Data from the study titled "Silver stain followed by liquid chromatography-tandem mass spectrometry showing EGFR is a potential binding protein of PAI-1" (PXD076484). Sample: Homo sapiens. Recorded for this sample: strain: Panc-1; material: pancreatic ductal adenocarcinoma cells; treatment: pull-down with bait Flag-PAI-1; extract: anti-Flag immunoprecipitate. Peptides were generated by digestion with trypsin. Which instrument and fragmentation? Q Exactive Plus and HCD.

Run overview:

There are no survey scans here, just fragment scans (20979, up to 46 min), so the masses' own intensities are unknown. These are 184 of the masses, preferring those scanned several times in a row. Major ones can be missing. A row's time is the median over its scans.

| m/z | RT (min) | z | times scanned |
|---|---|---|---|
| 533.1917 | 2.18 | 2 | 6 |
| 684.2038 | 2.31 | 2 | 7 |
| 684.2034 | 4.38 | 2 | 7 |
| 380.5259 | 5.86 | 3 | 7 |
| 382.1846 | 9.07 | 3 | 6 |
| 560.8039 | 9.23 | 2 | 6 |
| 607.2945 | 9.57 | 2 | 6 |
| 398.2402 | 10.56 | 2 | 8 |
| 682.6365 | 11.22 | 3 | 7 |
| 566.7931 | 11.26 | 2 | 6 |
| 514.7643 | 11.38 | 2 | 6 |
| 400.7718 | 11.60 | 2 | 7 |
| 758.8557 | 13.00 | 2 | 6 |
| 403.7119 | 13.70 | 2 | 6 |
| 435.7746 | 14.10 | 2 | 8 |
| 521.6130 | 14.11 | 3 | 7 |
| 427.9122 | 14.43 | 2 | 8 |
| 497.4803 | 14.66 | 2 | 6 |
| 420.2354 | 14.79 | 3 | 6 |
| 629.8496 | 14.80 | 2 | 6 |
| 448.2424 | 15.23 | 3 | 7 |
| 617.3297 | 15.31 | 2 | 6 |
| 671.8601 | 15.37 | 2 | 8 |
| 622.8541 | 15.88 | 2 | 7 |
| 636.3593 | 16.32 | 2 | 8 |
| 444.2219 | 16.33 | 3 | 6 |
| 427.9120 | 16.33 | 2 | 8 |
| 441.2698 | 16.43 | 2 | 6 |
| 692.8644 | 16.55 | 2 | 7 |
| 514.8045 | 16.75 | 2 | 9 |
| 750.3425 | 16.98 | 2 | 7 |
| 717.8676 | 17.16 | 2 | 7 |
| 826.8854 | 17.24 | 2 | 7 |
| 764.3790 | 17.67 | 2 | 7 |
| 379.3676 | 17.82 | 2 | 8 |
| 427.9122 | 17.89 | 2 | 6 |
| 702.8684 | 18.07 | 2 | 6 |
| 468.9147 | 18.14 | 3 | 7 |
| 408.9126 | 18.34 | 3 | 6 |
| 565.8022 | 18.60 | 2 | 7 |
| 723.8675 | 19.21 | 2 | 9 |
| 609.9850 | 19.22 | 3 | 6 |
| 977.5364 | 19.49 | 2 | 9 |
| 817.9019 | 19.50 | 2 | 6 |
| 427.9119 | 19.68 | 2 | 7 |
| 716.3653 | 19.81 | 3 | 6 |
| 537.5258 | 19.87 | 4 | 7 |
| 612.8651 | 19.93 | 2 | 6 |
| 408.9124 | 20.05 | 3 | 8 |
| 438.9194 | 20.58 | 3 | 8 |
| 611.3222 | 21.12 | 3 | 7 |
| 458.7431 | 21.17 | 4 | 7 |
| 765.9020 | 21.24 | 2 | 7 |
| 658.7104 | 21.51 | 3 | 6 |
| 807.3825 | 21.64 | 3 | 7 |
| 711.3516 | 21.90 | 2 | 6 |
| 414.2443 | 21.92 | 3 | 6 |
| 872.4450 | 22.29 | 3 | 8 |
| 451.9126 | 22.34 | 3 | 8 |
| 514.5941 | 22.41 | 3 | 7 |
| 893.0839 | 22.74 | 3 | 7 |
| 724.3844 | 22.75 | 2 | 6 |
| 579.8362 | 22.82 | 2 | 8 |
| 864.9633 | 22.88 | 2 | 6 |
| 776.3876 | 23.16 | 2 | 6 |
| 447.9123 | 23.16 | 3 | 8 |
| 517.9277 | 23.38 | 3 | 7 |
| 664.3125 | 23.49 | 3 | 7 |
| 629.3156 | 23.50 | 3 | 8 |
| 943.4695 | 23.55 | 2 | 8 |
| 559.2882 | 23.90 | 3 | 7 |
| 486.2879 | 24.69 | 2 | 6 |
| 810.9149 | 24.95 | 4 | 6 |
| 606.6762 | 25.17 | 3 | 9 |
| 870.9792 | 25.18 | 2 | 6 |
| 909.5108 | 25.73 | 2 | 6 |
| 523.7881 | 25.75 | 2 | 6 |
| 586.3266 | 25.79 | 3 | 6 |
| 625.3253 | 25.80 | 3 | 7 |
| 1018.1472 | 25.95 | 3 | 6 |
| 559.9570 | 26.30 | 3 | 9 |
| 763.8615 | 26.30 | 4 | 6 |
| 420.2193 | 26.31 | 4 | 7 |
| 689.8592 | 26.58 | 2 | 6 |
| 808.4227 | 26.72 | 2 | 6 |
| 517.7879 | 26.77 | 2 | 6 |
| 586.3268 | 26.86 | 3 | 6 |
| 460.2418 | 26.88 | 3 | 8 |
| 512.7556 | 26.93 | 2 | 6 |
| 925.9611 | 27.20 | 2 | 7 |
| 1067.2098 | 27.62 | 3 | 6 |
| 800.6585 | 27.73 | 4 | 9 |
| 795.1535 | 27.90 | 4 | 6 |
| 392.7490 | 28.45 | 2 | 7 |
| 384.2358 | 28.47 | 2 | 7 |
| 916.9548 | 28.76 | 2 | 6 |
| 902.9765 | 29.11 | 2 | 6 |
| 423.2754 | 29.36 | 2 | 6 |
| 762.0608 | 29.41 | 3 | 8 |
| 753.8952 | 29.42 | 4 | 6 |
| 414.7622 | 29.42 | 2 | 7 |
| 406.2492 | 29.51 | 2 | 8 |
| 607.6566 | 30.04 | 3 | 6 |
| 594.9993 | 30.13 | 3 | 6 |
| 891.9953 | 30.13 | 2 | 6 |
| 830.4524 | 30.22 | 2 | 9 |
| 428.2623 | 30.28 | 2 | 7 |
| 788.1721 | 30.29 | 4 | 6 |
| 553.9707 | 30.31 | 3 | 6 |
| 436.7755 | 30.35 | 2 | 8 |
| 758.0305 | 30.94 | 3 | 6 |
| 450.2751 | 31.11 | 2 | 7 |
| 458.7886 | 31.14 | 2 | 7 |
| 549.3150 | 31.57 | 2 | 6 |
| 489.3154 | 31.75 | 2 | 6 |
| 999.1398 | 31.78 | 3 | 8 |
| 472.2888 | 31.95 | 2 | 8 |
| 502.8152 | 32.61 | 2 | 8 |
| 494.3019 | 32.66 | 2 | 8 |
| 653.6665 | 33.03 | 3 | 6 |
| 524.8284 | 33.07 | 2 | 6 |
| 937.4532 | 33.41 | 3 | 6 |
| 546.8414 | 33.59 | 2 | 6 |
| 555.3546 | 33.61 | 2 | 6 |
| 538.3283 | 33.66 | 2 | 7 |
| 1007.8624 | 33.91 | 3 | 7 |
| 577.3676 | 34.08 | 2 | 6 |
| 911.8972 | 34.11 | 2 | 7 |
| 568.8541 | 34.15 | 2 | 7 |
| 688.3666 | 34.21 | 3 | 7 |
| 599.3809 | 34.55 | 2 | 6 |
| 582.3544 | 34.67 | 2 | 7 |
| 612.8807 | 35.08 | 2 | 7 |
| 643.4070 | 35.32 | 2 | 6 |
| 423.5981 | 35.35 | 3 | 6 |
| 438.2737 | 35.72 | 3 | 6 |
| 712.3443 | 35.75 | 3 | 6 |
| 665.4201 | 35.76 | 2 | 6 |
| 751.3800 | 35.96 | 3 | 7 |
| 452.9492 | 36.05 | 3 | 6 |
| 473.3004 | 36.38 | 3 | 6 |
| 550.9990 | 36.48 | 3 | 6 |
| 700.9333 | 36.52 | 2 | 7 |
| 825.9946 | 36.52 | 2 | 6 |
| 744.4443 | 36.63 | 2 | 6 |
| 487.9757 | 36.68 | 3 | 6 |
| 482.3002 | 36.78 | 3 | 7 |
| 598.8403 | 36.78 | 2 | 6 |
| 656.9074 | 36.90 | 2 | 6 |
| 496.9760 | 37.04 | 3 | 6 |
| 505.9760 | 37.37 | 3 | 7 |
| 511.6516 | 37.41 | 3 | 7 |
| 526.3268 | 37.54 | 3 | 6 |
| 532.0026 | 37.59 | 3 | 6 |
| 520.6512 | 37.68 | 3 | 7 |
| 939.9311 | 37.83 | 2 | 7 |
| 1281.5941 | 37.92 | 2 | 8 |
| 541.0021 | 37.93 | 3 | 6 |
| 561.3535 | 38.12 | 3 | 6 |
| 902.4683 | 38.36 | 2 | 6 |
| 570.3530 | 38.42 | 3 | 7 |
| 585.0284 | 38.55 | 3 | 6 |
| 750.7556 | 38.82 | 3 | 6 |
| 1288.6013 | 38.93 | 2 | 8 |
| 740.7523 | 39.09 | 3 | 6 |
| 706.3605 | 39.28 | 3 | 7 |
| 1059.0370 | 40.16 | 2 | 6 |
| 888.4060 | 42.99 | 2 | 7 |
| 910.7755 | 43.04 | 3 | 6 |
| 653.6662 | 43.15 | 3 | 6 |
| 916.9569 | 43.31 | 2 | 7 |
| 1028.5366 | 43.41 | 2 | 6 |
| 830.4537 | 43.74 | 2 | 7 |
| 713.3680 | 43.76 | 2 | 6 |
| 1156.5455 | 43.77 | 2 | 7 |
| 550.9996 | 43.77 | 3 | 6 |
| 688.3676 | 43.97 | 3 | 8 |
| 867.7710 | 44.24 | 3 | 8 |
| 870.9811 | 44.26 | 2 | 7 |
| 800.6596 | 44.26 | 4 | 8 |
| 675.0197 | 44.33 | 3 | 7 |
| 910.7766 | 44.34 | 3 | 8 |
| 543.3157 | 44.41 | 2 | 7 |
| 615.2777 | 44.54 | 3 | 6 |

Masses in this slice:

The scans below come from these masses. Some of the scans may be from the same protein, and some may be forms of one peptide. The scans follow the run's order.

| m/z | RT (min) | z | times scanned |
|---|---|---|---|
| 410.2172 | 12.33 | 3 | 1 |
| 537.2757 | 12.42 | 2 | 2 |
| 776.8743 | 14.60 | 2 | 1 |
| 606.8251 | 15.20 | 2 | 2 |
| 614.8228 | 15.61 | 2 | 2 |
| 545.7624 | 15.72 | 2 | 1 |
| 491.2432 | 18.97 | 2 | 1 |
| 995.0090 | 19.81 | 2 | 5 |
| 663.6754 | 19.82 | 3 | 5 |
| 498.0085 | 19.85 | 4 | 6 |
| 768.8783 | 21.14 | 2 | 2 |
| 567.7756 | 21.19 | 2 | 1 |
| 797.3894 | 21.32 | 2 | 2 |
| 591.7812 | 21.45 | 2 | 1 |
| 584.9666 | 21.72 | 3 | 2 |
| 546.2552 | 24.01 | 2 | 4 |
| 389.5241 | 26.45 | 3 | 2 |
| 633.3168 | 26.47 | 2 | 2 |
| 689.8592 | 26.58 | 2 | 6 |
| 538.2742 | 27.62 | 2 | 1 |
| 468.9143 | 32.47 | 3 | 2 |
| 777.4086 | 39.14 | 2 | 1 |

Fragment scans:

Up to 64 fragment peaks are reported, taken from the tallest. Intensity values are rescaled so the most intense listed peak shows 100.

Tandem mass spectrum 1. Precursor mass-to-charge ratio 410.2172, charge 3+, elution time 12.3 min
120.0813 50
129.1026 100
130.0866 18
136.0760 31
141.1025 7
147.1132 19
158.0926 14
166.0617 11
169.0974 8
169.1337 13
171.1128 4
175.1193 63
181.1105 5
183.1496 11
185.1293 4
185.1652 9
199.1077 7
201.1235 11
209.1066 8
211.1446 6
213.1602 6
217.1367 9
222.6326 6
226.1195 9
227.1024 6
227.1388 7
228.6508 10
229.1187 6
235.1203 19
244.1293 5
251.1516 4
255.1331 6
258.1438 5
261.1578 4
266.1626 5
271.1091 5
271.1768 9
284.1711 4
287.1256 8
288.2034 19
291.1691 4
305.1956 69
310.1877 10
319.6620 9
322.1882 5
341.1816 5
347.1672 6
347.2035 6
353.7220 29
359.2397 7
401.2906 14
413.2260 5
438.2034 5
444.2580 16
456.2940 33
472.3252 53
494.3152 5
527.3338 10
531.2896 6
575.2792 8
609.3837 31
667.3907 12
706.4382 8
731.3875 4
Fragment assignments:
- 158.0926: y(1)-NH3
- 175.1193: y(1)
- 227.1388: a(2)
- 228.6508: y(4)++
- 255.1331: b(2)
- 271.1768: y(2)-NH3
- 288.2034: y(2)
- 359.2397: y(3)
- 456.2940: y(4)
- 527.3338: y(5)
- 667.3907: y(7)-CH4SO
- 731.3875: y(7)
Putative IDs:
1. (+26.02)-IDDKGM(+15.99)APALR (85%)
2. anything else (15%)
Protein: Plasminogen activator inhibitor 1 (SERPINE1, P05121)

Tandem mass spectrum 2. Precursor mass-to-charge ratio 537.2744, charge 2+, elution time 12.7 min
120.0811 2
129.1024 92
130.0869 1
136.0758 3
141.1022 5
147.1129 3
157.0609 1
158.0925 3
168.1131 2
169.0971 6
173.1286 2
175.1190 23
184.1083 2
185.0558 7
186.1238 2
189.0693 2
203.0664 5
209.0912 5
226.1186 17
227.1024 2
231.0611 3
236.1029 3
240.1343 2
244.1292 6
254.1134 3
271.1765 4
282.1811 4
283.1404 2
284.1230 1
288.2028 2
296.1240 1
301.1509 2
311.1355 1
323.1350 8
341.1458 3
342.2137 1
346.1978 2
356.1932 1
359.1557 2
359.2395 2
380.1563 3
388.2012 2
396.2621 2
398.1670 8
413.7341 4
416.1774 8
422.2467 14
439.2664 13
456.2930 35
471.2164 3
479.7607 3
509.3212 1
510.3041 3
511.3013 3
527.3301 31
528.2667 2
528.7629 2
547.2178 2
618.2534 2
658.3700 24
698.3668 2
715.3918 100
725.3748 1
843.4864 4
Compared with scan 1, the neutral mass is about 155.10 Da lighter. Recurring here: scan 1's y(1), y(2), y(3), y(4) and y(5).
Fragment assignments:
- 141.1022: internal AP-CO
- 158.0925: y(1)-NH3
- 169.0971: internal AP
- 175.1190: y(1)
- 186.1238: internal KG
- 189.0693: internal GM
- 203.0664: a(2)
- 231.0611: b(2)
- 240.1343: internal APA
- 244.1292: internal DK
- 271.1765: y(2)-NH3
- 282.1811: internal PAL
- 288.2028: y(2)
- 301.1509: internal DKG
- 341.1458: b(3)-H2O
- 342.2137: y(3)-NH3
- 359.1557: b(3)
- 359.2395: y(3)
- 388.2012: internal KGMA
- 398.1670: b(4)-H2O
- 413.7341: y(8)-NH3++
- 416.1774: b(4)
- 422.2467: y(8)++
- 439.2664: y(4)-NH3
- 456.2930: y(4)
- 479.7607: y(9)++
- 510.3041: y(5)-NH3
- 527.3301: y(5)
- 528.2667: parent-H2O++
- 528.7629: parent-NH3++
- 547.2178: b(5)
- 618.2534: b(6)
- 658.3700: y(6)
- 698.3668: y(7)-NH3
- 715.3918: y(7)
- 843.4864: y(8)
Putative IDs:
1. DDKGMAPALR (99%)
Protein: Plasminogen activator inhibitor 1 (SERPINE1, P05121)

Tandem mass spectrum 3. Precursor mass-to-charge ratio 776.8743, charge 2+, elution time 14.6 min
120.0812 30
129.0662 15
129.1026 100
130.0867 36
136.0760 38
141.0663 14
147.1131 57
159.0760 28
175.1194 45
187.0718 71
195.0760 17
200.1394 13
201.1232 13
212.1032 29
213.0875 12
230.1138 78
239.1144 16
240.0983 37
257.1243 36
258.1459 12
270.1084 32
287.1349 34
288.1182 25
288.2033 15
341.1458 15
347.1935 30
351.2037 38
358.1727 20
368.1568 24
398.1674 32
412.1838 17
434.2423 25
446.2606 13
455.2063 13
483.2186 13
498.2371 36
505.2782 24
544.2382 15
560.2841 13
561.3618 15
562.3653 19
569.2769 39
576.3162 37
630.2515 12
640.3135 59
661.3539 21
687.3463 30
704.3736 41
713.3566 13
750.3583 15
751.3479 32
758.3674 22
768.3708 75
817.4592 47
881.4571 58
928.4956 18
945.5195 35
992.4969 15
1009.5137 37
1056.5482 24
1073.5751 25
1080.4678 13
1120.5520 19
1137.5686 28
Fragment assignments:
- 120.0812: imm(F)
- 129.1026: y(1)-H2O
- 130.0867: y(1)-NH3
- 147.1131: y(1)
- 159.0760: a(2)
- 187.0718: b(2)
- 212.1032: internal TQ-H2O
- 230.1138: internal TQ
- 257.1243: internal QQ
- 270.1084: b(3)-H2O
- 288.1182: b(3)
- 351.2037: y(3)
- 358.1727: internal TQQ
- 398.1674: b(4)-H2O
- 434.2423: y(4)-CH4SO
- 498.2371: y(4)
- 505.2782: y(5)-CH4SO
- 544.2382: b(5)
- 569.2769: y(5)
- 576.3162: y(6)-CH4SO
- 640.3135: y(6)
- 704.3736: y(7)-CH4SO
- 751.3479: y(7)-NH3
- 768.3708: y(7)
- 817.4592: y(8)-CH4SO
- 881.4571: y(8)
- 945.5195: y(9)-CH4SO
- 992.4969: y(9)-NH3
- 1009.5137: y(9)
- 1073.5751: y(10)-CH4SO
- 1120.5520: y(10)-NH3
- 1137.5686: y(10)
Putative IDs:
1. GETQQQIQAAM(+15.99)GFK (99%)
Protein: Plasminogen activator inhibitor 1 (SERPINE1, P05121)

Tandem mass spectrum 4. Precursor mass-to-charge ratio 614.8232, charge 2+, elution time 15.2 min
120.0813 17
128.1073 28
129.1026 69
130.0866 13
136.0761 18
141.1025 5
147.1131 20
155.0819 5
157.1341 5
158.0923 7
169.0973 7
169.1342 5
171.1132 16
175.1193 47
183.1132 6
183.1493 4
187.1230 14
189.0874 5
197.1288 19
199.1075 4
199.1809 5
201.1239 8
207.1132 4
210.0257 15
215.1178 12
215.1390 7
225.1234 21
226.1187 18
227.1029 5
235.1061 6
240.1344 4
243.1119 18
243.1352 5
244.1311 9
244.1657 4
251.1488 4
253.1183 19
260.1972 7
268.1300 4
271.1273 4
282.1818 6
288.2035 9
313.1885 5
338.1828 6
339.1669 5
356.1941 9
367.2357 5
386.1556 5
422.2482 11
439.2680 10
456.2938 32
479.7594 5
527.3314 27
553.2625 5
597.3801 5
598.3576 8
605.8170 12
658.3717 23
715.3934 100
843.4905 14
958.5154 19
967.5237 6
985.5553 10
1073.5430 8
Relative to scan 2, the neutral mass is about 155.10 Da heavier. Shared peaks include scan 2's y(2), y(4), y(5), y(6), y(7), y(8), y(8)++ and y(9)++. Moved by the same mass: scan 2's b(2) to 386.1556 (b(3) here).
Fragment assignments:
- 128.1073: a(1)
- 141.1025: internal AP-CO
- 158.0923: y(1)-NH3
- 169.0973: internal AP
- 175.1193: y(1)
- 240.1344: internal APA
- 243.1352: a(2)
- 244.1311: internal DK
- 253.1183: b(2)-H2O
- 271.1273: b(2)
- 282.1818: internal PAL
- 288.2035: y(2)
- 386.1556: b(3)
- 422.2482: y(8)++
- 439.2680: y(4)-NH3
- 456.2938: y(4)
- 479.7594: y(9)++
- 527.3314: y(5)
- 553.2625: b(5)-H2O
- 605.8170: parent-H2O++
- 658.3717: y(6)
- 715.3934: y(7)
- 843.4905: y(8)
- 958.5154: y(9)
- 1073.5430: y(10)
Putative IDs:
1. (+42.01)-IDDKGMAPALR (90%)
Protein: Plasminogen activator inhibitor 1 (SERPINE1, P05121)

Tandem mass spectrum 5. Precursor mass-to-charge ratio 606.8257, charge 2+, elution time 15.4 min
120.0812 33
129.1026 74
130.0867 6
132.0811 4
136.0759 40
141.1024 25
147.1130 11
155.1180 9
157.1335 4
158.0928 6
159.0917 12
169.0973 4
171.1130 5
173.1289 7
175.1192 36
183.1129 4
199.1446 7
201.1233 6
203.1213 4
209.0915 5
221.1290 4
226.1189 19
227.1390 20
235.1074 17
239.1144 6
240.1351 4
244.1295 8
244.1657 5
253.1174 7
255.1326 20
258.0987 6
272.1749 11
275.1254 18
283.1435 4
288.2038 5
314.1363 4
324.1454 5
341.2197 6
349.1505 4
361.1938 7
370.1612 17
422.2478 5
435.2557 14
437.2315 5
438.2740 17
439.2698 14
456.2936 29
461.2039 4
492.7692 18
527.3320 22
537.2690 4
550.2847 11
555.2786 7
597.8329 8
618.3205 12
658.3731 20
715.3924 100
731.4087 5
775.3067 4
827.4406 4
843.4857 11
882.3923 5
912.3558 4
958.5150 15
Against scan 1, this peptide measures about 15.99 Da lighter. Shared peaks include that scan's b(2), y(1), y(2), y(4) and y(5). Shifted by that mass: that scan's y(7) to 715.3924.
Fragment assignments:
- 158.0928: y(1)-NH3
- 175.1192: y(1)
- 227.1390: a(2)
- 240.1351: internal APA
- 255.1326: b(2)
- 288.2038: y(2)
- 370.1612: b(3)
- 422.2478: y(8)++
- 439.2698: y(4)-NH3
- 456.2936: y(4)
- 527.3320: y(5)
- 555.2786: b(5)
- 658.3731: y(6)
- 715.3924: y(7)
- 843.4857: y(8)
- 958.5150: y(9)
Putative IDs:
1. (+26.02)-IDDKGMAPALR (85%)
2. anything else (15%)
Protein: Plasminogen activator inhibitor 1 (SERPINE1, P05121)

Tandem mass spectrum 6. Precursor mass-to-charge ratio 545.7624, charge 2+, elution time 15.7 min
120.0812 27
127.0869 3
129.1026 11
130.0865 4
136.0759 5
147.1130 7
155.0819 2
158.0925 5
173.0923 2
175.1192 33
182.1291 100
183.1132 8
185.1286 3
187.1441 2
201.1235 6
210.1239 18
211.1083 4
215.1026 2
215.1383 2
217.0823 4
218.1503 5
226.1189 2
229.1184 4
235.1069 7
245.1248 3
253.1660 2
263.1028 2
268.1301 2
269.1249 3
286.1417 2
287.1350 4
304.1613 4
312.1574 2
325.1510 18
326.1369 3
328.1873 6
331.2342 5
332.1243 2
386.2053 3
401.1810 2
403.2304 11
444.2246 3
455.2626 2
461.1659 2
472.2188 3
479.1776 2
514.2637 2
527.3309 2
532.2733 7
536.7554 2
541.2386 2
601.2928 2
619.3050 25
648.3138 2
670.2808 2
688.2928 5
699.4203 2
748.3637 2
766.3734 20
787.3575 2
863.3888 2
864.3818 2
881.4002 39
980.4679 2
Fragment assignments: nothing assigned
Putative IDs: no confident match

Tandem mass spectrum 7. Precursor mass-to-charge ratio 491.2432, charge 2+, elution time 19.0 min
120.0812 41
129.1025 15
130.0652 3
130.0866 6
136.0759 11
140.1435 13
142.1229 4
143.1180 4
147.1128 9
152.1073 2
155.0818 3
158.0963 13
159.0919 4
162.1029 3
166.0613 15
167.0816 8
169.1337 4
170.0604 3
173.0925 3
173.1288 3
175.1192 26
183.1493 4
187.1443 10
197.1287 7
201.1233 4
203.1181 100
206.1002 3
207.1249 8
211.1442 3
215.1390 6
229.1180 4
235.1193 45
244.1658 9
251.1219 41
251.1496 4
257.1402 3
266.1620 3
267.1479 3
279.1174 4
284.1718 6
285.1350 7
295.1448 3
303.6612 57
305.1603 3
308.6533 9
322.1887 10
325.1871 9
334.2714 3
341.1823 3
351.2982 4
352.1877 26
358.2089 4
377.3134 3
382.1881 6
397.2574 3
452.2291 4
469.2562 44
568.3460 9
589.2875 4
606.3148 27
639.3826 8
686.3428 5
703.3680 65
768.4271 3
Fragment assignments:
- 120.0812: imm(F)
- 175.1192: y(1)
- 207.1249: internal PH-CO
- 235.1193: internal PH
- 251.1219: a(2)
- 257.1402: internal HF-CO
- 279.1174: b(2)
- 285.1350: internal HF
- 295.1448: y(4)-NH3++
- 303.6612: y(4)++
- 305.1603: y(2)-NH3
- 322.1887: y(2)
- 352.1877: y(5)++
- 382.1881: internal PHF
- 452.2291: y(3)-NH3
- 469.2562: y(3)
- 589.2875: y(4)-NH3
- 606.3148: y(4)
- 686.3428: y(5)-NH3
- 703.3680: y(5)
Putative IDs:
1. FMPHFFR (99%)
Protein: Plasminogen activator inhibitor 1 (SERPINE1, P05121)

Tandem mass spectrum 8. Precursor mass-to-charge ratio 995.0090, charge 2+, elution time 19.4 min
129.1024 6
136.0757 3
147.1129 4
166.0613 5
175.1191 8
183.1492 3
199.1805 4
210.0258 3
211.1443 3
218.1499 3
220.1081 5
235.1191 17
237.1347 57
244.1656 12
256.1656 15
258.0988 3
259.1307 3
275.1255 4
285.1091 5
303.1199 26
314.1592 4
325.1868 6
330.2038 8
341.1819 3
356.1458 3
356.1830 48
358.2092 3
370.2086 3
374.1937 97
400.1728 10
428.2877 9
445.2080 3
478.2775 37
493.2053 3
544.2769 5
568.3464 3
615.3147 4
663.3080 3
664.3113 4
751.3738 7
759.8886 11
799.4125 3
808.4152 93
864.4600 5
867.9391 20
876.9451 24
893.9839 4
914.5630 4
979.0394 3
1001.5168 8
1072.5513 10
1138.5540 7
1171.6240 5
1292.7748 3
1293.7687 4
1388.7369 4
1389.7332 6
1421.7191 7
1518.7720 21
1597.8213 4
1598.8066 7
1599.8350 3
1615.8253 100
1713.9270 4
Fragment assignments:
- 136.0757: imm(Y)
- 175.1191: y(1)
- 235.1191: internal HP
- 237.1347: b(2)
- 275.1255: internal HH
- 356.1830: b(3)-H2O
- 374.1937: b(3)
- 445.2080: internal PPSY
- 478.2775: y(4)
- 544.2769: internal PPSYV
- 615.3147: internal PPSYVA
- 663.3080: y(6)-NH3
- 751.3738: y(7)
- 759.8886: y(14)++
- 799.4125: y(15)-H2O++
- 808.4152: y(15)++
- 864.4600: y(8)
- 867.9391: y(16)-H2O++
- 876.9451: y(16)++
- 1001.5168: y(9)
- 1072.5513: y(10)
- 1171.6240: y(11)
- 1421.7191: y(13)
- 1518.7720: y(14)
- 1597.8213: y(15)-H2O
- 1598.8066: y(15)-NH3
- 1615.8253: y(15)
Putative IDs:
1. VHHPPSYVAHLASDFGVR (99%)
Protein: Plasminogen activator inhibitor 1 (SERPINE1, P05121)

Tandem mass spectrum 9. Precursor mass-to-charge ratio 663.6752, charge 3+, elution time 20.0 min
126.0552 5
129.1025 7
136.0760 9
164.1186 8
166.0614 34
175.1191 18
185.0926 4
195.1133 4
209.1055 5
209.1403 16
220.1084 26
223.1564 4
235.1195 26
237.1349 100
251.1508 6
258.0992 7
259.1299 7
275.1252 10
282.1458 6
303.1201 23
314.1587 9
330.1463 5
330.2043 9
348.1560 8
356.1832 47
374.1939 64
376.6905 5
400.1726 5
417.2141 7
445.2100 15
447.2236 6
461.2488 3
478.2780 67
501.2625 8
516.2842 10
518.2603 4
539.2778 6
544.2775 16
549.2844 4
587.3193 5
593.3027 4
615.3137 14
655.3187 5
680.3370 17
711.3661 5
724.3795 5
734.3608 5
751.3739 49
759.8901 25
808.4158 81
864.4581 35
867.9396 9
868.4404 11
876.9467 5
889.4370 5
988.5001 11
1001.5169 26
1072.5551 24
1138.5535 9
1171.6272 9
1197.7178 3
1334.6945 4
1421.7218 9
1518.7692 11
Same neutral mass as scan 8, at another charge. Shared peaks include scan 8's y(9), y(10), y(11), y(13), y(14), y(14)++, y(15)++ and y(16)++.
Fragment assignments:
- 136.0760: imm(Y)
- 175.1191: y(1)
- 185.0926: internal PS
- 195.1133: internal PP
- 209.1055: internal AH
- 209.1403: a(2)
- 223.1564: internal HL-CO
- 235.1195: internal HP
- 237.1349: b(2)
- 251.1508: internal HL
- 275.1252: internal HH
- 282.1458: internal PPS
- 330.1463: internal PSY-H2O
- 348.1560: internal PSY
- 356.1832: b(3)-H2O
- 374.1939: b(3)
- 445.2100: internal PPSY
- 447.2236: internal PSYV
- 461.2488: y(4)-NH3
- 478.2780: y(4)
- 501.2625: y(9)++
- 518.2603: internal PSYVA
- 539.2778: y(15)+++
- 544.2775: internal PPSYV
- 593.3027: y(5)
- 615.3137: internal PPSYVA
- 655.3187: internal PSYVAH
- 680.3370: y(6)
- 711.3661: y(13)++
- 751.3739: y(7)
- 759.8901: y(14)++
- 808.4158: y(15)++
- 864.4581: y(8)
- 867.9396: y(16)-H2O++
- 868.4404: y(16)-NH3++
- 876.9467: y(16)++
- 988.5001: b(9)
- 1001.5169: y(9)
- 1072.5551: y(10)
- 1171.6272: y(11)
- 1334.6945: y(12)
- 1421.7218: y(13)
- 1518.7692: y(14)
Putative IDs:
1. VHHPPSYVAHLASDFGVR (99%)
Protein: Plasminogen activator inhibitor 1 (SERPINE1, P05121)

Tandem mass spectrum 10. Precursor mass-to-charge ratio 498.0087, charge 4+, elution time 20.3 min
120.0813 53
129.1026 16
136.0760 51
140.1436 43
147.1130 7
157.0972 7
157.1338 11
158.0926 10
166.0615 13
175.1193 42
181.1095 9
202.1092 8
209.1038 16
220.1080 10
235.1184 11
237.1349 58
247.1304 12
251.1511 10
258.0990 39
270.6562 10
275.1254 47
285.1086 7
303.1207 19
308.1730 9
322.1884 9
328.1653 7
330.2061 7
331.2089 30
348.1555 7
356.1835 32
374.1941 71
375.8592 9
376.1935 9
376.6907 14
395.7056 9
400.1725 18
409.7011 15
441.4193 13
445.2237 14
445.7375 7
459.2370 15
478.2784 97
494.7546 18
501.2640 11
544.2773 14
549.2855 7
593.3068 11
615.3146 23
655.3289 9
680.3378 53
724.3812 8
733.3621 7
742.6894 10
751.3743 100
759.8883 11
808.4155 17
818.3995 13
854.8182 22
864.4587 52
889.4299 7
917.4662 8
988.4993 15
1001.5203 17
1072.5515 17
Same neutral mass as scan 9, in a different charge state and at about the same time. Shared peaks include that scan's y(6), y(7), y(8), y(9), y(9)++, y(10), y(14)++ and y(15)++.
Fragment assignments:
- 120.0813: imm(F)
- 129.1026: internal GV-CO
- 136.0760: imm(Y)
- 157.0972: internal GV
- 158.0926: y(1)-NH3
- 175.1193: y(1)
- 181.1095: internal AH-CO
- 209.1038: internal AH
- 235.1184: internal HP
- 237.1349: b(2)
- 247.1304: internal HH-CO
- 251.1511: internal HL
- 275.1254: internal HH
- 308.1730: internal VAH
- 322.1884: internal AHL
- 328.1653: b(6)++
- 331.2089: y(3)
- 348.1555: internal PSY
- 356.1835: b(3)-H2O
- 374.1941: b(3)
- 375.8592: b(10)+++
- 376.1935: y(7)++
- 409.7011: b(7)++
- 459.2370: b(8)++
- 478.2784: y(4)
- 494.7546: b(9)++
- 501.2640: y(9)++
- 544.2773: internal PPSYV
- 593.3068: y(5)
- 615.3146: internal PPSYVA
- 655.3289: b(6)
- 680.3378: y(6)
- 733.3621: y(7)-H2O
- 751.3743: y(7)
- 759.8883: y(14)++
- 808.4155: y(15)++
- 818.3995: b(7)
- 864.4587: y(8)
- 917.4662: b(8)
- 988.4993: b(9)
- 1001.5203: y(9)
- 1072.5515: y(10)
Putative IDs:
1. VHHPPSYVAHLASDFGVR (99%)
Protein: Plasminogen activator inhibitor 1 (SERPINE1, P05121)

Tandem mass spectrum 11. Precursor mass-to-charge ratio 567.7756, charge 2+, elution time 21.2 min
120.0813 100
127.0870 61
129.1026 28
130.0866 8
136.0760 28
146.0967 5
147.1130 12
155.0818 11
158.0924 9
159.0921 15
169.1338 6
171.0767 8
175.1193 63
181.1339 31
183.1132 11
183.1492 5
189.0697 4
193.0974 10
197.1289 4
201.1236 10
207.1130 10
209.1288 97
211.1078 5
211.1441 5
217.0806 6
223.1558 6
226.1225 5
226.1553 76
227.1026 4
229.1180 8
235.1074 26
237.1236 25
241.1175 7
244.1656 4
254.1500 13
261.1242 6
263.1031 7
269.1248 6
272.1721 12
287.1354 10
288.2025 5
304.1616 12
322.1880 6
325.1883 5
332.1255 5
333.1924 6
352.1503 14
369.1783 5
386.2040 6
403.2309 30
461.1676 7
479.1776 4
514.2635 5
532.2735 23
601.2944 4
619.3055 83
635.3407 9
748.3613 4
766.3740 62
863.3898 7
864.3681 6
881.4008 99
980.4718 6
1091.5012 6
Fragment assignments:
- 120.0813: imm(F)
- 127.0870: a(1)
- 155.0818: b(1)
- 158.0924: y(1)-NH3
- 175.1193: y(1)
- 201.1236: internal EV-CO
- 207.1130: internal FS-CO
- 211.1078: internal EV-H2O
- 217.0806: internal SE
- 226.1553: a(2)
- 229.1180: internal EV
- 235.1074: internal FS
- 237.1236: b(2)-NH3
- 254.1500: b(2)
- 263.1031: internal DF
- 287.1354: y(2)-NH3
- 304.1616: y(2)
- 352.1503: b(3)-NH3
- 369.1783: b(3)
- 386.2040: y(3)-NH3
- 403.2309: y(3)
- 479.1776: internal DFSE
- 514.2635: y(4)-H2O
- 532.2735: y(4)
- 601.2944: y(5)-H2O
- 619.3055: y(5)
- 748.3613: y(6)-H2O
- 766.3740: y(6)
- 863.3898: y(7)-H2O
- 864.3681: y(7)-NH3
- 881.4008: y(7)
- 980.4718: y(8)
Putative IDs:
1. (+26.02)-QVDFSEVER (90%)
Protein: Plasminogen activator inhibitor 1 (SERPINE1, P05121)

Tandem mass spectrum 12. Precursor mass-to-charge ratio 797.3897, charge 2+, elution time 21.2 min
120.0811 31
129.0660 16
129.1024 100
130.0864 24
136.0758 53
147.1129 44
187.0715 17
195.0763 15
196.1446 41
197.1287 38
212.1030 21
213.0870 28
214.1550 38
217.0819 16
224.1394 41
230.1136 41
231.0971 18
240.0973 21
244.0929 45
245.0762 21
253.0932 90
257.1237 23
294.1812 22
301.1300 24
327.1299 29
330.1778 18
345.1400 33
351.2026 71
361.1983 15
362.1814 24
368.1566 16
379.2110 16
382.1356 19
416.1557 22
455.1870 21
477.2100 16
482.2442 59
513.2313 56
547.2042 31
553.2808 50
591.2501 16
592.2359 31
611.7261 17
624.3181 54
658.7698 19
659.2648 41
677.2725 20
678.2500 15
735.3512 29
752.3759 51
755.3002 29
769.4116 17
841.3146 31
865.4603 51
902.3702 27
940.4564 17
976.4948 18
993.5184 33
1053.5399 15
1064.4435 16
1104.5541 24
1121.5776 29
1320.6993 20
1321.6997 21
Fragment assignments:
- 120.0811: imm(F)
- 129.1024: y(1)-H2O
- 130.0864: y(1)-NH3
- 147.1129: y(1)
- 244.0929: b(3)
- 294.1812: y(2)
- 327.1299: b(4)-H2O
- 345.1400: b(4)
- 351.2026: y(3)
- 455.1870: b(5)-H2O
- 482.2442: y(4)
- 553.2808: y(5)
- 624.3181: y(6)
- 735.3512: y(7)-NH3
- 752.3759: y(7)
- 865.4603: y(8)
- 976.4948: y(9)-NH3
- 993.5184: y(9)
- 1104.5541: y(10)-NH3
- 1121.5776: y(10)
Putative IDs:
1. GGETQQQIQAAMGFK (99%)
Protein: Plasminogen activator inhibitor 1 (SERPINE1, P05121)

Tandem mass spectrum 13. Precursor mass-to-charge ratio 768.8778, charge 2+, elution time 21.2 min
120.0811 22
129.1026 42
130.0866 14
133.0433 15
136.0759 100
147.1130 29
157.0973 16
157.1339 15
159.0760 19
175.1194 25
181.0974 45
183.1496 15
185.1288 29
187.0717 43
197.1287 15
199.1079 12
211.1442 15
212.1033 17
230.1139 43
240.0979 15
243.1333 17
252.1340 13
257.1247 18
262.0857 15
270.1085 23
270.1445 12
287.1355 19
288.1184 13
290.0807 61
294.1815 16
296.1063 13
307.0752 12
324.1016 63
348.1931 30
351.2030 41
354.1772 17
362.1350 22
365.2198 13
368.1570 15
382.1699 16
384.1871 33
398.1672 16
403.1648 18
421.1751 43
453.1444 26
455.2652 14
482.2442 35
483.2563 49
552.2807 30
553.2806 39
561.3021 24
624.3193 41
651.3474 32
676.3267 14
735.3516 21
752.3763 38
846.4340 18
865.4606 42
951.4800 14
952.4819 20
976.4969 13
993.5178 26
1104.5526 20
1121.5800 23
Against scan 3, the neutral mass is about 15.99 Da lighter. Shared peaks include scan 3's b(2), b(3), y(1) and y(3). Shifted by that mass: that scan's y(4) to 482.2442, y(5) to 553.2806, y(6) to 624.3193, y(7) to 752.3763, y(8) to 865.4606.
Fragment assignments:
- 120.0811: imm(F)
- 129.1026: y(1)-H2O
- 130.0866: y(1)-NH3
- 147.1130: y(1)
- 159.0760: a(2)
- 187.0717: b(2)
- 270.1085: b(3)-H2O
- 288.1184: b(3)
- 294.1815: y(2)
- 351.2030: y(3)
- 398.1672: b(4)-H2O
- 482.2442: y(4)
- 553.2806: y(5)
- 624.3193: y(6)
- 735.3516: y(7)-NH3
- 752.3763: y(7)
- 865.4606: y(8)
- 976.4969: y(9)-NH3
- 993.5178: y(9)
- 1104.5526: y(10)-NH3
- 1121.5800: y(10)
Putative IDs:
1. GETQQQIQAAMGFK (99%)
Protein: Plasminogen activator inhibitor 1 (SERPINE1, P05121)

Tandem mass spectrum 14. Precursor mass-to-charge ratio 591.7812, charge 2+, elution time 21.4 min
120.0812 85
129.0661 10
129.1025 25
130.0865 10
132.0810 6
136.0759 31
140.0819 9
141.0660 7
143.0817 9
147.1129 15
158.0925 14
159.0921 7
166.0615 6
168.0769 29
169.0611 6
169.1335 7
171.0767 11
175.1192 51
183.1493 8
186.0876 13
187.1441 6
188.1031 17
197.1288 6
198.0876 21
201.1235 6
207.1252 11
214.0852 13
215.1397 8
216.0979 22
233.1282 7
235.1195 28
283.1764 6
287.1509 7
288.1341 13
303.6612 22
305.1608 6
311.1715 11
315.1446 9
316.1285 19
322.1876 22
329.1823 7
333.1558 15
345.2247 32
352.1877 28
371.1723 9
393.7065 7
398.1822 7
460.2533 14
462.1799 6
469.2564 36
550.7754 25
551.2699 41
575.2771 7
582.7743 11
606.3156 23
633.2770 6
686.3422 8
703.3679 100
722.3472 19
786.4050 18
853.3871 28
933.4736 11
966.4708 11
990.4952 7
Compared with scan 7, the neutral mass is about 201.08 Da heavier. Recurring here: that scan's y(1), y(2), y(3), y(4), y(4)++, y(5) and y(5)++.
Fragment assignments:
- 120.0812: imm(F)
- 158.0925: a(2)
- 168.0769: b(2)-H2O
- 169.0611: b(2)-NH3
- 175.1192: y(1)
- 186.0876: b(2)
- 207.1252: internal PH-CO
- 235.1195: internal PH
- 303.6612: y(4)++
- 305.1608: a(3)
- 315.1446: b(3)-H2O
- 316.1285: b(3)-NH3
- 322.1876: y(2)
- 333.1558: b(3)
- 352.1877: y(5)++
- 462.1799: b(4)-H2O
- 469.2564: y(3)
- 582.7743: parent-H2O++
- 606.3156: y(4)
- 686.3422: y(5)-NH3
- 703.3679: y(5)
- 786.4050: y(6)-CH4SO
- 933.4736: y(7)-CH4SO
- 990.4952: y(8)-CH4SO
Putative IDs:
1. QGFM(+15.99)PHFFR (99%)
Protein: Plasminogen activator inhibitor 1 (SERPINE1, P05121)

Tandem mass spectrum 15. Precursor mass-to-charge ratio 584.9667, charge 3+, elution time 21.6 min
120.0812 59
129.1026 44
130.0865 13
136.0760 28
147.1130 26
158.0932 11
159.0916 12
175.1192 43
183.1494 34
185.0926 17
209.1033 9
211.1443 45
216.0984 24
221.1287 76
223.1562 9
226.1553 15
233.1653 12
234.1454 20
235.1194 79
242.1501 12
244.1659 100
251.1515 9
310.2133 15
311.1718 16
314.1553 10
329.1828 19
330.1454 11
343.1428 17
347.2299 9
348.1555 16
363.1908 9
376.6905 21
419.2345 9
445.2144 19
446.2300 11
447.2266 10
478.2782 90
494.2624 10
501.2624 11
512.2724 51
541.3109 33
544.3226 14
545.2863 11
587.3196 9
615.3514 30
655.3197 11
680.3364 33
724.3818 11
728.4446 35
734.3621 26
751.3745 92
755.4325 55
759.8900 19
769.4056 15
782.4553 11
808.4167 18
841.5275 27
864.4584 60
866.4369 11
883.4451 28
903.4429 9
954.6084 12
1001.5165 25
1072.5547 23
Against scan 8, this peptide measures about 236.13 Da lighter. The peaks in common include scan 8's y(1), y(4), y(7), y(8), y(9), y(10), y(14)++ and y(15)++.
Fragment assignments:
- 120.0812: imm(F)
- 136.0760: imm(Y)
- 158.0932: y(1)-NH3
- 175.1192: y(1)
- 185.0926: internal PS
- 209.1033: internal AH
- 223.1562: internal HL-CO
- 235.1194: b(2)
- 251.1515: internal HL
- 330.1454: internal PSY-H2O
- 348.1555: internal PSY
- 376.6905: b(7)++
- 447.2266: internal PSYV
- 478.2782: y(4)
- 501.2624: y(9)++
- 655.3197: internal PSYVAH
- 680.3364: y(6)
- 734.3621: b(7)-H2O
- 751.3745: y(7)
- 759.8900: y(14)++
- 808.4167: y(15)++
- 864.4584: y(8)
- 1001.5165: y(9)
- 1072.5547: y(10)
Putative IDs:
1. HPPSYVAHLASDFGVR (99%)
Protein: Plasminogen activator inhibitor 1 (SERPINE1, P05121)

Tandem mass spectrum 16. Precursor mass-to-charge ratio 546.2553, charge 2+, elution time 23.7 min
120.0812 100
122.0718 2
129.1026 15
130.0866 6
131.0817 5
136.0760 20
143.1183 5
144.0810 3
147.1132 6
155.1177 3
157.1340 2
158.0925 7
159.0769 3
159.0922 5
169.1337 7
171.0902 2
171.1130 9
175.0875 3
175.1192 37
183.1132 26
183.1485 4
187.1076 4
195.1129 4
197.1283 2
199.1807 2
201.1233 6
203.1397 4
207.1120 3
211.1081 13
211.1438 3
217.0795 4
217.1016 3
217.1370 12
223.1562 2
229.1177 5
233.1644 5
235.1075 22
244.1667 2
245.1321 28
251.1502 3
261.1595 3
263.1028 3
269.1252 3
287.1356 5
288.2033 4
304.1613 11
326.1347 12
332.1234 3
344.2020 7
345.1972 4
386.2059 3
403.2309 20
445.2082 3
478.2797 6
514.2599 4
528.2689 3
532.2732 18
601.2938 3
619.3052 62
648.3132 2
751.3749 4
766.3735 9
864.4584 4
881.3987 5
Compared with scan 11, the neutral mass is about 43.04 Da lighter. Recurring here: that scan's y(1), y(2), y(3), y(4), y(5), y(6) and y(7). Shifted by that mass: that scan's b(2) to 211.1081, b(3) to 326.1347.
Fragment assignments:
- 120.0812: imm(F)
- 158.0925: y(1)-NH3
- 175.1192: y(1)
- 183.1132: a(2)
- 201.1233: internal EV-CO
- 207.1120: internal FS-CO
- 211.1081: b(2)
- 229.1177: internal EV
- 235.1075: internal FS
- 263.1028: internal DF
- 287.1356: y(2)-NH3
- 304.1613: y(2)
- 326.1347: b(3)
- 386.2059: y(3)-NH3
- 403.2309: y(3)
- 514.2599: y(4)-H2O
- 532.2732: y(4)
- 601.2938: y(5)-H2O
- 619.3052: y(5)
- 766.3735: y(6)
- 881.3987: y(7)
Putative IDs:
1. (-17.03)-QVDFSEVER (99%)
Protein: Plasminogen activator inhibitor 1 (SERPINE1, P05121)

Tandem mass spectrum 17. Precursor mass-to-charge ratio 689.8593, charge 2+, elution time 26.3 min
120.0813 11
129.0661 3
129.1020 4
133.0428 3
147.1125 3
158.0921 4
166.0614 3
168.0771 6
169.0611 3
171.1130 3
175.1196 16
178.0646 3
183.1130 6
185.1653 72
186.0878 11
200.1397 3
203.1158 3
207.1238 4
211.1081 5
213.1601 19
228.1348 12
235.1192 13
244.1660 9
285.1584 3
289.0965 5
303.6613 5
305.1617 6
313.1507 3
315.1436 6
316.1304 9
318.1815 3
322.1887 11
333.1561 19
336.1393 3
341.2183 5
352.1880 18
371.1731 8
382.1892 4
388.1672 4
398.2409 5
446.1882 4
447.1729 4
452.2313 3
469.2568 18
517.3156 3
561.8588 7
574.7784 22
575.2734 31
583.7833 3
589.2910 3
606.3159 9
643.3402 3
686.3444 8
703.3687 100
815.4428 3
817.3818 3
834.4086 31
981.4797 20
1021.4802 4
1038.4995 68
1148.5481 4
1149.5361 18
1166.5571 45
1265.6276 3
Relative to scan 7, the neutral mass is about 397.23 Da heavier. The peaks in common include that scan's y(1), y(2), y(3), y(4), y(5) and y(5)++.
Fragment assignments:
- 120.0813: imm(F)
- 158.0921: y(1)-NH3
- 175.1196: y(1)
- 185.1653: a(2)
- 186.0878: internal QG
- 200.1397: internal VQ-CO
- 207.1238: internal PH-CO
- 213.1601: b(2)
- 228.1348: internal VQ
- 235.1192: internal PH
- 285.1584: internal VQG
- 305.1617: y(2)-NH3
- 322.1887: y(2)
- 333.1561: internal QGF
- 336.1393: internal GFM
- 341.2183: b(3)
- 352.1880: y(5)++
- 382.1892: internal PHF
- 398.2409: b(4)
- 452.2313: y(3)-NH3
- 469.2568: y(3)
- 575.2734: y(9)-NH3++
- 583.7833: y(9)++
- 589.2910: y(4)-NH3
- 606.3159: y(4)
- 686.3444: y(5)-NH3
- 703.3687: y(5)
- 817.3818: y(6)-NH3
- 834.4086: y(6)
- 981.4797: y(7)
- 1021.4802: y(8)-NH3
- 1038.4995: y(8)
- 1149.5361: y(9)-NH3
- 1166.5571: y(9)
- 1265.6276: y(10)
Putative IDs:
1. LVQGFMPHFFR (99%)
Protein: Plasminogen activator inhibitor 1 (SERPINE1, P05121)

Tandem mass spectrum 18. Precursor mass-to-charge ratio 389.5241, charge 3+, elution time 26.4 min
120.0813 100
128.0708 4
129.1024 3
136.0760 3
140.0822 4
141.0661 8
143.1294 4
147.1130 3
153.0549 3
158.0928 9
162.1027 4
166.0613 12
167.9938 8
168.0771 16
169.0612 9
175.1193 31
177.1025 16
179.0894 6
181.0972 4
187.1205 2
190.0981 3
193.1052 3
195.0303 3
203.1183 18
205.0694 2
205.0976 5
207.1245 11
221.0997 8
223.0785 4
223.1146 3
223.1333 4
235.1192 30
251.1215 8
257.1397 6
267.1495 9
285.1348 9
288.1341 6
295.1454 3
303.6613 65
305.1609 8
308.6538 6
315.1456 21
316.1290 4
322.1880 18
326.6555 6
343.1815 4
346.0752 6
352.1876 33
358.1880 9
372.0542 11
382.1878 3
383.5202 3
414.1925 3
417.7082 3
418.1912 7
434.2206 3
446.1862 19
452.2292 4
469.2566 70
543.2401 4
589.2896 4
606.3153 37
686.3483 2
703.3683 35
Compared with scan 14, this peptide measures about 16.00 Da lighter. Recurring here: that scan's y(1), y(2), y(3), y(4), y(4)++, y(5) and y(5)++.
Fragment assignments:
- 120.0813: imm(F)
- 158.0928: a(2)
- 168.0771: b(2)-H2O
- 169.0612: b(2)-NH3
- 175.1193: y(1)
- 177.1025: internal GF-CO
- 205.0976: internal GF
- 207.1245: internal PH-CO
- 235.1192: internal PH
- 257.1397: internal HF-CO
- 285.1348: internal HF
- 295.1454: y(4)-NH3++
- 303.6613: y(4)++
- 305.1609: a(3)
- 315.1456: b(3)-H2O
- 316.1290: b(3)-NH3
- 322.1880: y(2)
- 352.1876: y(5)++
- 382.1878: internal PHF
- 383.5202: parent-H2O+++
- 417.7082: y(6)++
- 446.1862: b(4)-H2O
- 452.2292: y(3)-NH3
- 469.2566: y(3)
- 543.2401: b(5)-H2O
- 589.2896: y(4)-NH3
- 606.3153: y(4)
- 686.3483: y(5)-NH3
- 703.3683: y(5)
Putative IDs:
1. QGFMPHFFR (99%)
Protein: Plasminogen activator inhibitor 1 (SERPINE1, P05121)

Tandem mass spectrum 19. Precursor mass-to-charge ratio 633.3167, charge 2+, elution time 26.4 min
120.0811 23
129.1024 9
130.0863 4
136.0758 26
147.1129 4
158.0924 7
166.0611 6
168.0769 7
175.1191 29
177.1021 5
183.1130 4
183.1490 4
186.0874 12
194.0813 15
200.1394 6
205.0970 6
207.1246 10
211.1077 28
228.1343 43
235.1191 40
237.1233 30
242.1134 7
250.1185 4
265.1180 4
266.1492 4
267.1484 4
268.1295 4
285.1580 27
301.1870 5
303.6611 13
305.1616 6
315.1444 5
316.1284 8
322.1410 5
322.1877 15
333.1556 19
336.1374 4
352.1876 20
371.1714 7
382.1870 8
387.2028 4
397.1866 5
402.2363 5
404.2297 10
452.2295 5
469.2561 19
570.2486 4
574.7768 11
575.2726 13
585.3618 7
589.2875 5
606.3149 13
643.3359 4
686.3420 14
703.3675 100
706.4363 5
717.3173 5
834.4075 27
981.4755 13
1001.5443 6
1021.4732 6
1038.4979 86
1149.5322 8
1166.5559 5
Compared with scan 18, the neutral mass is about 99.07 Da heavier. Recurring here: that scan's y(1), y(2), y(3), y(4), y(5) and y(5)++.
Fragment assignments:
- 120.0811: imm(F)
- 158.0924: y(1)-NH3
- 175.1191: y(1)
- 177.1021: internal GF-CO
- 186.0874: internal QG
- 200.1394: a(2)
- 205.0970: internal GF
- 207.1246: internal PH-CO
- 211.1077: b(2)-NH3
- 228.1343: b(2)
- 235.1191: internal PH
- 267.1484: b(3)-H2O
- 268.1295: b(3)-NH3
- 285.1580: b(3)
- 305.1616: y(2)-NH3
- 322.1877: y(2)
- 333.1556: internal QGF
- 336.1374: internal GFM
- 352.1876: y(5)++
- 382.1870: internal PHF
- 452.2295: y(3)-NH3
- 469.2561: y(3)
- 575.2726: y(9)-NH3++
- 589.2875: y(4)-NH3
- 606.3149: y(4)
- 686.3420: y(5)-NH3
- 703.3675: y(5)
- 834.4075: y(6)
- 981.4755: y(7)
- 1021.4732: y(8)-NH3
- 1038.4979: y(8)
- 1149.5322: y(9)-NH3
- 1166.5559: y(9)
Putative IDs:
1. VQGFMPHFFR (99%)
Protein: Plasminogen activator inhibitor 1 (SERPINE1, P05121)

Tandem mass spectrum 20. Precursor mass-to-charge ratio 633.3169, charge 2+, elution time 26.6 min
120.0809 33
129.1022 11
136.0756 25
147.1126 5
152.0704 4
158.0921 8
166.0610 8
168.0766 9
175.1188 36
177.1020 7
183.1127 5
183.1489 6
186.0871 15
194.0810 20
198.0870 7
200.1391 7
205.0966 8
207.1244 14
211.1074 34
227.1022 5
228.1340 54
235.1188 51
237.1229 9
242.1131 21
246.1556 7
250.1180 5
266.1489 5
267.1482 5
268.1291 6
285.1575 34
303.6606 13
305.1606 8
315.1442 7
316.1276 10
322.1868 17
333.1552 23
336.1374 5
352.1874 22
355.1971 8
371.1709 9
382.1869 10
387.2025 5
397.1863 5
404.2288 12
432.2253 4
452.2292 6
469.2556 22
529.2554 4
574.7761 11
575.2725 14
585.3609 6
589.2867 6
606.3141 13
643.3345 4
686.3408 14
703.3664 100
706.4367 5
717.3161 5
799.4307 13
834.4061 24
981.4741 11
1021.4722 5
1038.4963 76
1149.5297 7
Same precursor as scan 19 and at about the same time. Shared peaks include that scan's y(2), y(3), y(4), y(5), y(5)++, y(6), y(7) and y(8).
Fragment assignments:
- 120.0809: imm(F)
- 158.0921: y(1)-NH3
- 175.1188: y(1)
- 177.1020: internal GF-CO
- 186.0871: internal QG
- 200.1391: a(2)
- 205.0966: internal GF
- 207.1244: internal PH-CO
- 211.1074: b(2)-NH3
- 228.1340: b(2)
- 235.1188: internal PH
- 267.1482: b(3)-H2O
- 268.1291: b(3)-NH3
- 285.1575: b(3)
- 305.1606: y(2)-NH3
- 322.1868: y(2)
- 333.1552: internal QGF
- 336.1374: internal GFM
- 352.1874: y(5)++
- 382.1869: internal PHF
- 404.2288: a(4)
- 432.2253: b(4)
- 452.2292: y(3)-NH3
- 469.2556: y(3)
- 529.2554: internal PHFF
- 575.2725: y(9)-NH3++
- 589.2867: y(4)-NH3
- 606.3141: y(4)
- 686.3408: y(5)-NH3
- 703.3664: y(5)
- 834.4061: y(6)
- 981.4741: y(7)
- 1021.4722: y(8)-NH3
- 1038.4963: y(8)
- 1149.5297: y(9)-NH3
Putative IDs:
1. VQGFMPHFFR (99%)
Protein: Plasminogen activator inhibitor 1 (SERPINE1, P05121)

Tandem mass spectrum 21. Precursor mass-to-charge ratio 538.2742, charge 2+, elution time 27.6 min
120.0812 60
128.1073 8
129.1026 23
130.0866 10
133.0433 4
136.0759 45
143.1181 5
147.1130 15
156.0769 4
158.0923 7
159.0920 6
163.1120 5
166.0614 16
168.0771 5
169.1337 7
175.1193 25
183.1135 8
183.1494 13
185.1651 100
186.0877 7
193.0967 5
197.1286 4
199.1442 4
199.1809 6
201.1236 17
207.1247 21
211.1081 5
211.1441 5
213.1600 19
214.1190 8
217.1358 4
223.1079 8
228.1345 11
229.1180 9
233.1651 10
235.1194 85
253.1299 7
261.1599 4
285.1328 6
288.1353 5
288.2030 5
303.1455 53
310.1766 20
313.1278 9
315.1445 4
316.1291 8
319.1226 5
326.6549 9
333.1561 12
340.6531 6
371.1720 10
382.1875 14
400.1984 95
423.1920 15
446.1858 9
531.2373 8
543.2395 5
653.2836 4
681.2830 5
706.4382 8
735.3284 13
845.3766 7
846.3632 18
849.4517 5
Compared with scan 17, this peptide measures about 303.17 Da lighter. Recurring here: scan 17's b(2). Shifted by that mass: that scan's y(4) to 303.1455 (y(2) here), y(5) to 400.1984 (y(3) here), y(6) to 531.2373 (y(4) here), y(8) to 735.3284 (y(6) here).
Fragment assignments:
- 120.0812: imm(F)
- 185.1651: a(2)
- 213.1600: b(2)
- 285.1328: y(2)-H2O
- 303.1455: y(2)
- 333.1561: internal QGF
- 382.1875: y(3)-H2O
- 400.1984: y(3)
- 531.2373: y(4)
- 735.3284: y(6)
- 846.3632: y(7)-NH3
Putative IDs:
1. LVQGFMPHF (99%)
Protein: Plasminogen activator inhibitor 1 (SERPINE1, P05121)

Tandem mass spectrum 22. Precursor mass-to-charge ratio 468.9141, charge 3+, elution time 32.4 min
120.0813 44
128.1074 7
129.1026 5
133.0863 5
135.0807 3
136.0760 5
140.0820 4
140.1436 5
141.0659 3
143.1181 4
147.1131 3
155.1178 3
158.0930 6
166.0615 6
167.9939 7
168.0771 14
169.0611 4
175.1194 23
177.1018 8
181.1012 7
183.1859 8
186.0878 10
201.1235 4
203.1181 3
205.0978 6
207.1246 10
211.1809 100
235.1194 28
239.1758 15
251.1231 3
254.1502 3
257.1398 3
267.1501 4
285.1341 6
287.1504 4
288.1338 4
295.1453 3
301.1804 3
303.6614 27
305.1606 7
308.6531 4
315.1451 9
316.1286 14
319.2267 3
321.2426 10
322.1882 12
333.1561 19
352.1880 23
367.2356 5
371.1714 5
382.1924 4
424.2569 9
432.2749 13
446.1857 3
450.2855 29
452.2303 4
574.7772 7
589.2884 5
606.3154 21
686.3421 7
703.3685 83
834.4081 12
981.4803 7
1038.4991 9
Against scan 17, the neutral mass is about 26.02 Da heavier. Shared peaks include scan 17's y(1), y(2), y(4), y(5), y(5)++, y(6), y(7) and y(8). Moved by the same mass: that scan's b(2) to 239.1758, b(3) to 367.2356, b(4) to 424.2569.
Fragment assignments:
- 120.0813: imm(F)
- 158.0930: y(1)-NH3
- 175.1194: y(1)
- 177.1018: internal GF-CO
- 186.0878: internal QG
- 205.0978: internal GF
- 207.1246: internal PH-CO
- 211.1809: a(2)
- 235.1194: internal PH
- 239.1758: b(2)
- 257.1398: internal HF-CO
- 285.1341: internal HF
- 295.1453: y(4)-NH3++
- 303.6614: y(4)++
- 305.1606: y(2)-NH3
- 322.1882: y(2)
- 333.1561: internal QGF
- 352.1880: y(5)++
- 367.2356: b(3)
- 424.2569: b(4)
- 452.2303: y(3)-NH3
- 589.2884: y(4)-NH3
- 606.3154: y(4)
- 686.3421: y(5)-NH3
- 703.3685: y(5)
- 834.4081: y(6)
- 981.4803: y(7)
- 1038.4991: y(8)
Putative IDs:
1. (+26.02)-LVQGFMPHFFR (90%)
Protein: Plasminogen activator inhibitor 1 (SERPINE1, P05121)

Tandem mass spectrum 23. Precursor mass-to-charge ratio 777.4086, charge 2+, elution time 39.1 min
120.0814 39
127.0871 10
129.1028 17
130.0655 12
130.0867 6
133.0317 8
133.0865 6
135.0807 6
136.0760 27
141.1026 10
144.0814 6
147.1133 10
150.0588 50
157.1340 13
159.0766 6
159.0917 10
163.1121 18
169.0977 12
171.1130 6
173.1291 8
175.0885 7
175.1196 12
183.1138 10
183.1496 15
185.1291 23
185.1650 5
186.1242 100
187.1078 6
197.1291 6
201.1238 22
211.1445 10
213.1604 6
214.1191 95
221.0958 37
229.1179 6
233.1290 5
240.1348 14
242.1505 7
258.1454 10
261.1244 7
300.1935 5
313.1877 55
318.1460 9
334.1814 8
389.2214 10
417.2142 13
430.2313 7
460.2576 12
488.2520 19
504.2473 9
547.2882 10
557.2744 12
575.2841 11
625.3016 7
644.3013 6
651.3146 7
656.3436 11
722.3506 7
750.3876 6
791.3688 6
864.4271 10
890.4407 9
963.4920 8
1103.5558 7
Fragment assignments:
- 120.0814: imm(F)
- 136.0760: imm(Y)
- 150.0588: y(1)
- 157.1340: internal LA-CO
- 159.0766: internal AS
- 169.0977: internal SV-H2O
- 171.1130: internal VA
- 185.1291: internal LA
- 185.1650: internal VL-CO
- 186.1242: a(2)
- 187.1078: internal SV
- 213.1604: internal VL
- 214.1191: b(2)
- 221.0958: y(2)
- 233.1290: internal PY-CO
- 240.1348: internal VAS-H2O
- 258.1454: internal VAS
- 261.1244: internal PY
- 300.1935: internal SVL
- 313.1877: b(3)
- 318.1460: internal PYG
- 334.1814: y(3)
- 417.2142: internal PYGV
- 460.2576: b(4)
- 488.2520: internal PYGVA
- 547.2882: b(5)
- 575.2841: internal PYGVAS
- 864.4271: b(8)
- 963.4920: b(9)
- 1103.5558: b(11)-H2O
Putative IDs:
1. NVVFSPYGVASVLAM (99%)
Protein: Plasminogen activator inhibitor 1 (SERPINE1, P05121)

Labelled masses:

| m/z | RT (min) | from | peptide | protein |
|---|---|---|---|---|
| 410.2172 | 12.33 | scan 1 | (+26.02)-IDDKGM(+15.99)APALR | SERPINE1 |
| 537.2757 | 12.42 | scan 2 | DDKGMAPALR | SERPINE1 |
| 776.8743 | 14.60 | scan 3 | GETQQQIQAAM(+15.99)GFK | SERPINE1 |
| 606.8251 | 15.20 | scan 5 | (+26.02)-IDDKGMAPALR | SERPINE1 |
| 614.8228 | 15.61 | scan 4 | (+42.01)-IDDKGMAPALR | SERPINE1 |
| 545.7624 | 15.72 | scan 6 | unassigned | - |
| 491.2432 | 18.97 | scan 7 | FMPHFFR | SERPINE1 |
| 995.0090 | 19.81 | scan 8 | VHHPPSYVAHLASDFGVR | SERPINE1 |
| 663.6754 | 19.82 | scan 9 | VHHPPSYVAHLASDFGVR | SERPINE1 |
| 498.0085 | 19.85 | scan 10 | VHHPPSYVAHLASDFGVR | SERPINE1 |
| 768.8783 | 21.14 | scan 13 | GETQQQIQAAMGFK | SERPINE1 |
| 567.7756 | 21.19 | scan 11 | (+26.02)-QVDFSEVER | SERPINE1 |
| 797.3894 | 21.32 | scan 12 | GGETQQQIQAAMGFK | SERPINE1 |
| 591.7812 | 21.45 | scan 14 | QGFM(+15.99)PHFFR | SERPINE1 |
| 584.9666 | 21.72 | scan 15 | HPPSYVAHLASDFGVR | SERPINE1 |
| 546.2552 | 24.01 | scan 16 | (-17.03)-QVDFSEVER | SERPINE1 |
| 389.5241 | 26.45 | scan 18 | QGFMPHFFR | SERPINE1 |
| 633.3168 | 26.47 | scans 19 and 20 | VQGFMPHFFR | SERPINE1 |
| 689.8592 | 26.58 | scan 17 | LVQGFMPHFFR | SERPINE1 |
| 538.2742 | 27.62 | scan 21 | LVQGFMPHF | SERPINE1 |
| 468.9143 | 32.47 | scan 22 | (+26.02)-LVQGFMPHFFR | SERPINE1 |
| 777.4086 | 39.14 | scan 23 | NVVFSPYGVASVLAM | SERPINE1 |

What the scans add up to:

- Scans 1, 2, 3, 4, 5, 7, 8, 9, 10, 11, 12, 13, 14, 15, 16, 17, 18, 19, 20, 21, 22 and 23: 13 peptides of Plasminogen activator inhibitor 1 (SERPINE1, P05121). These scans cover residues 24-41, 54-68, 74-99, 128-138 and 146-154 of its 402 residues.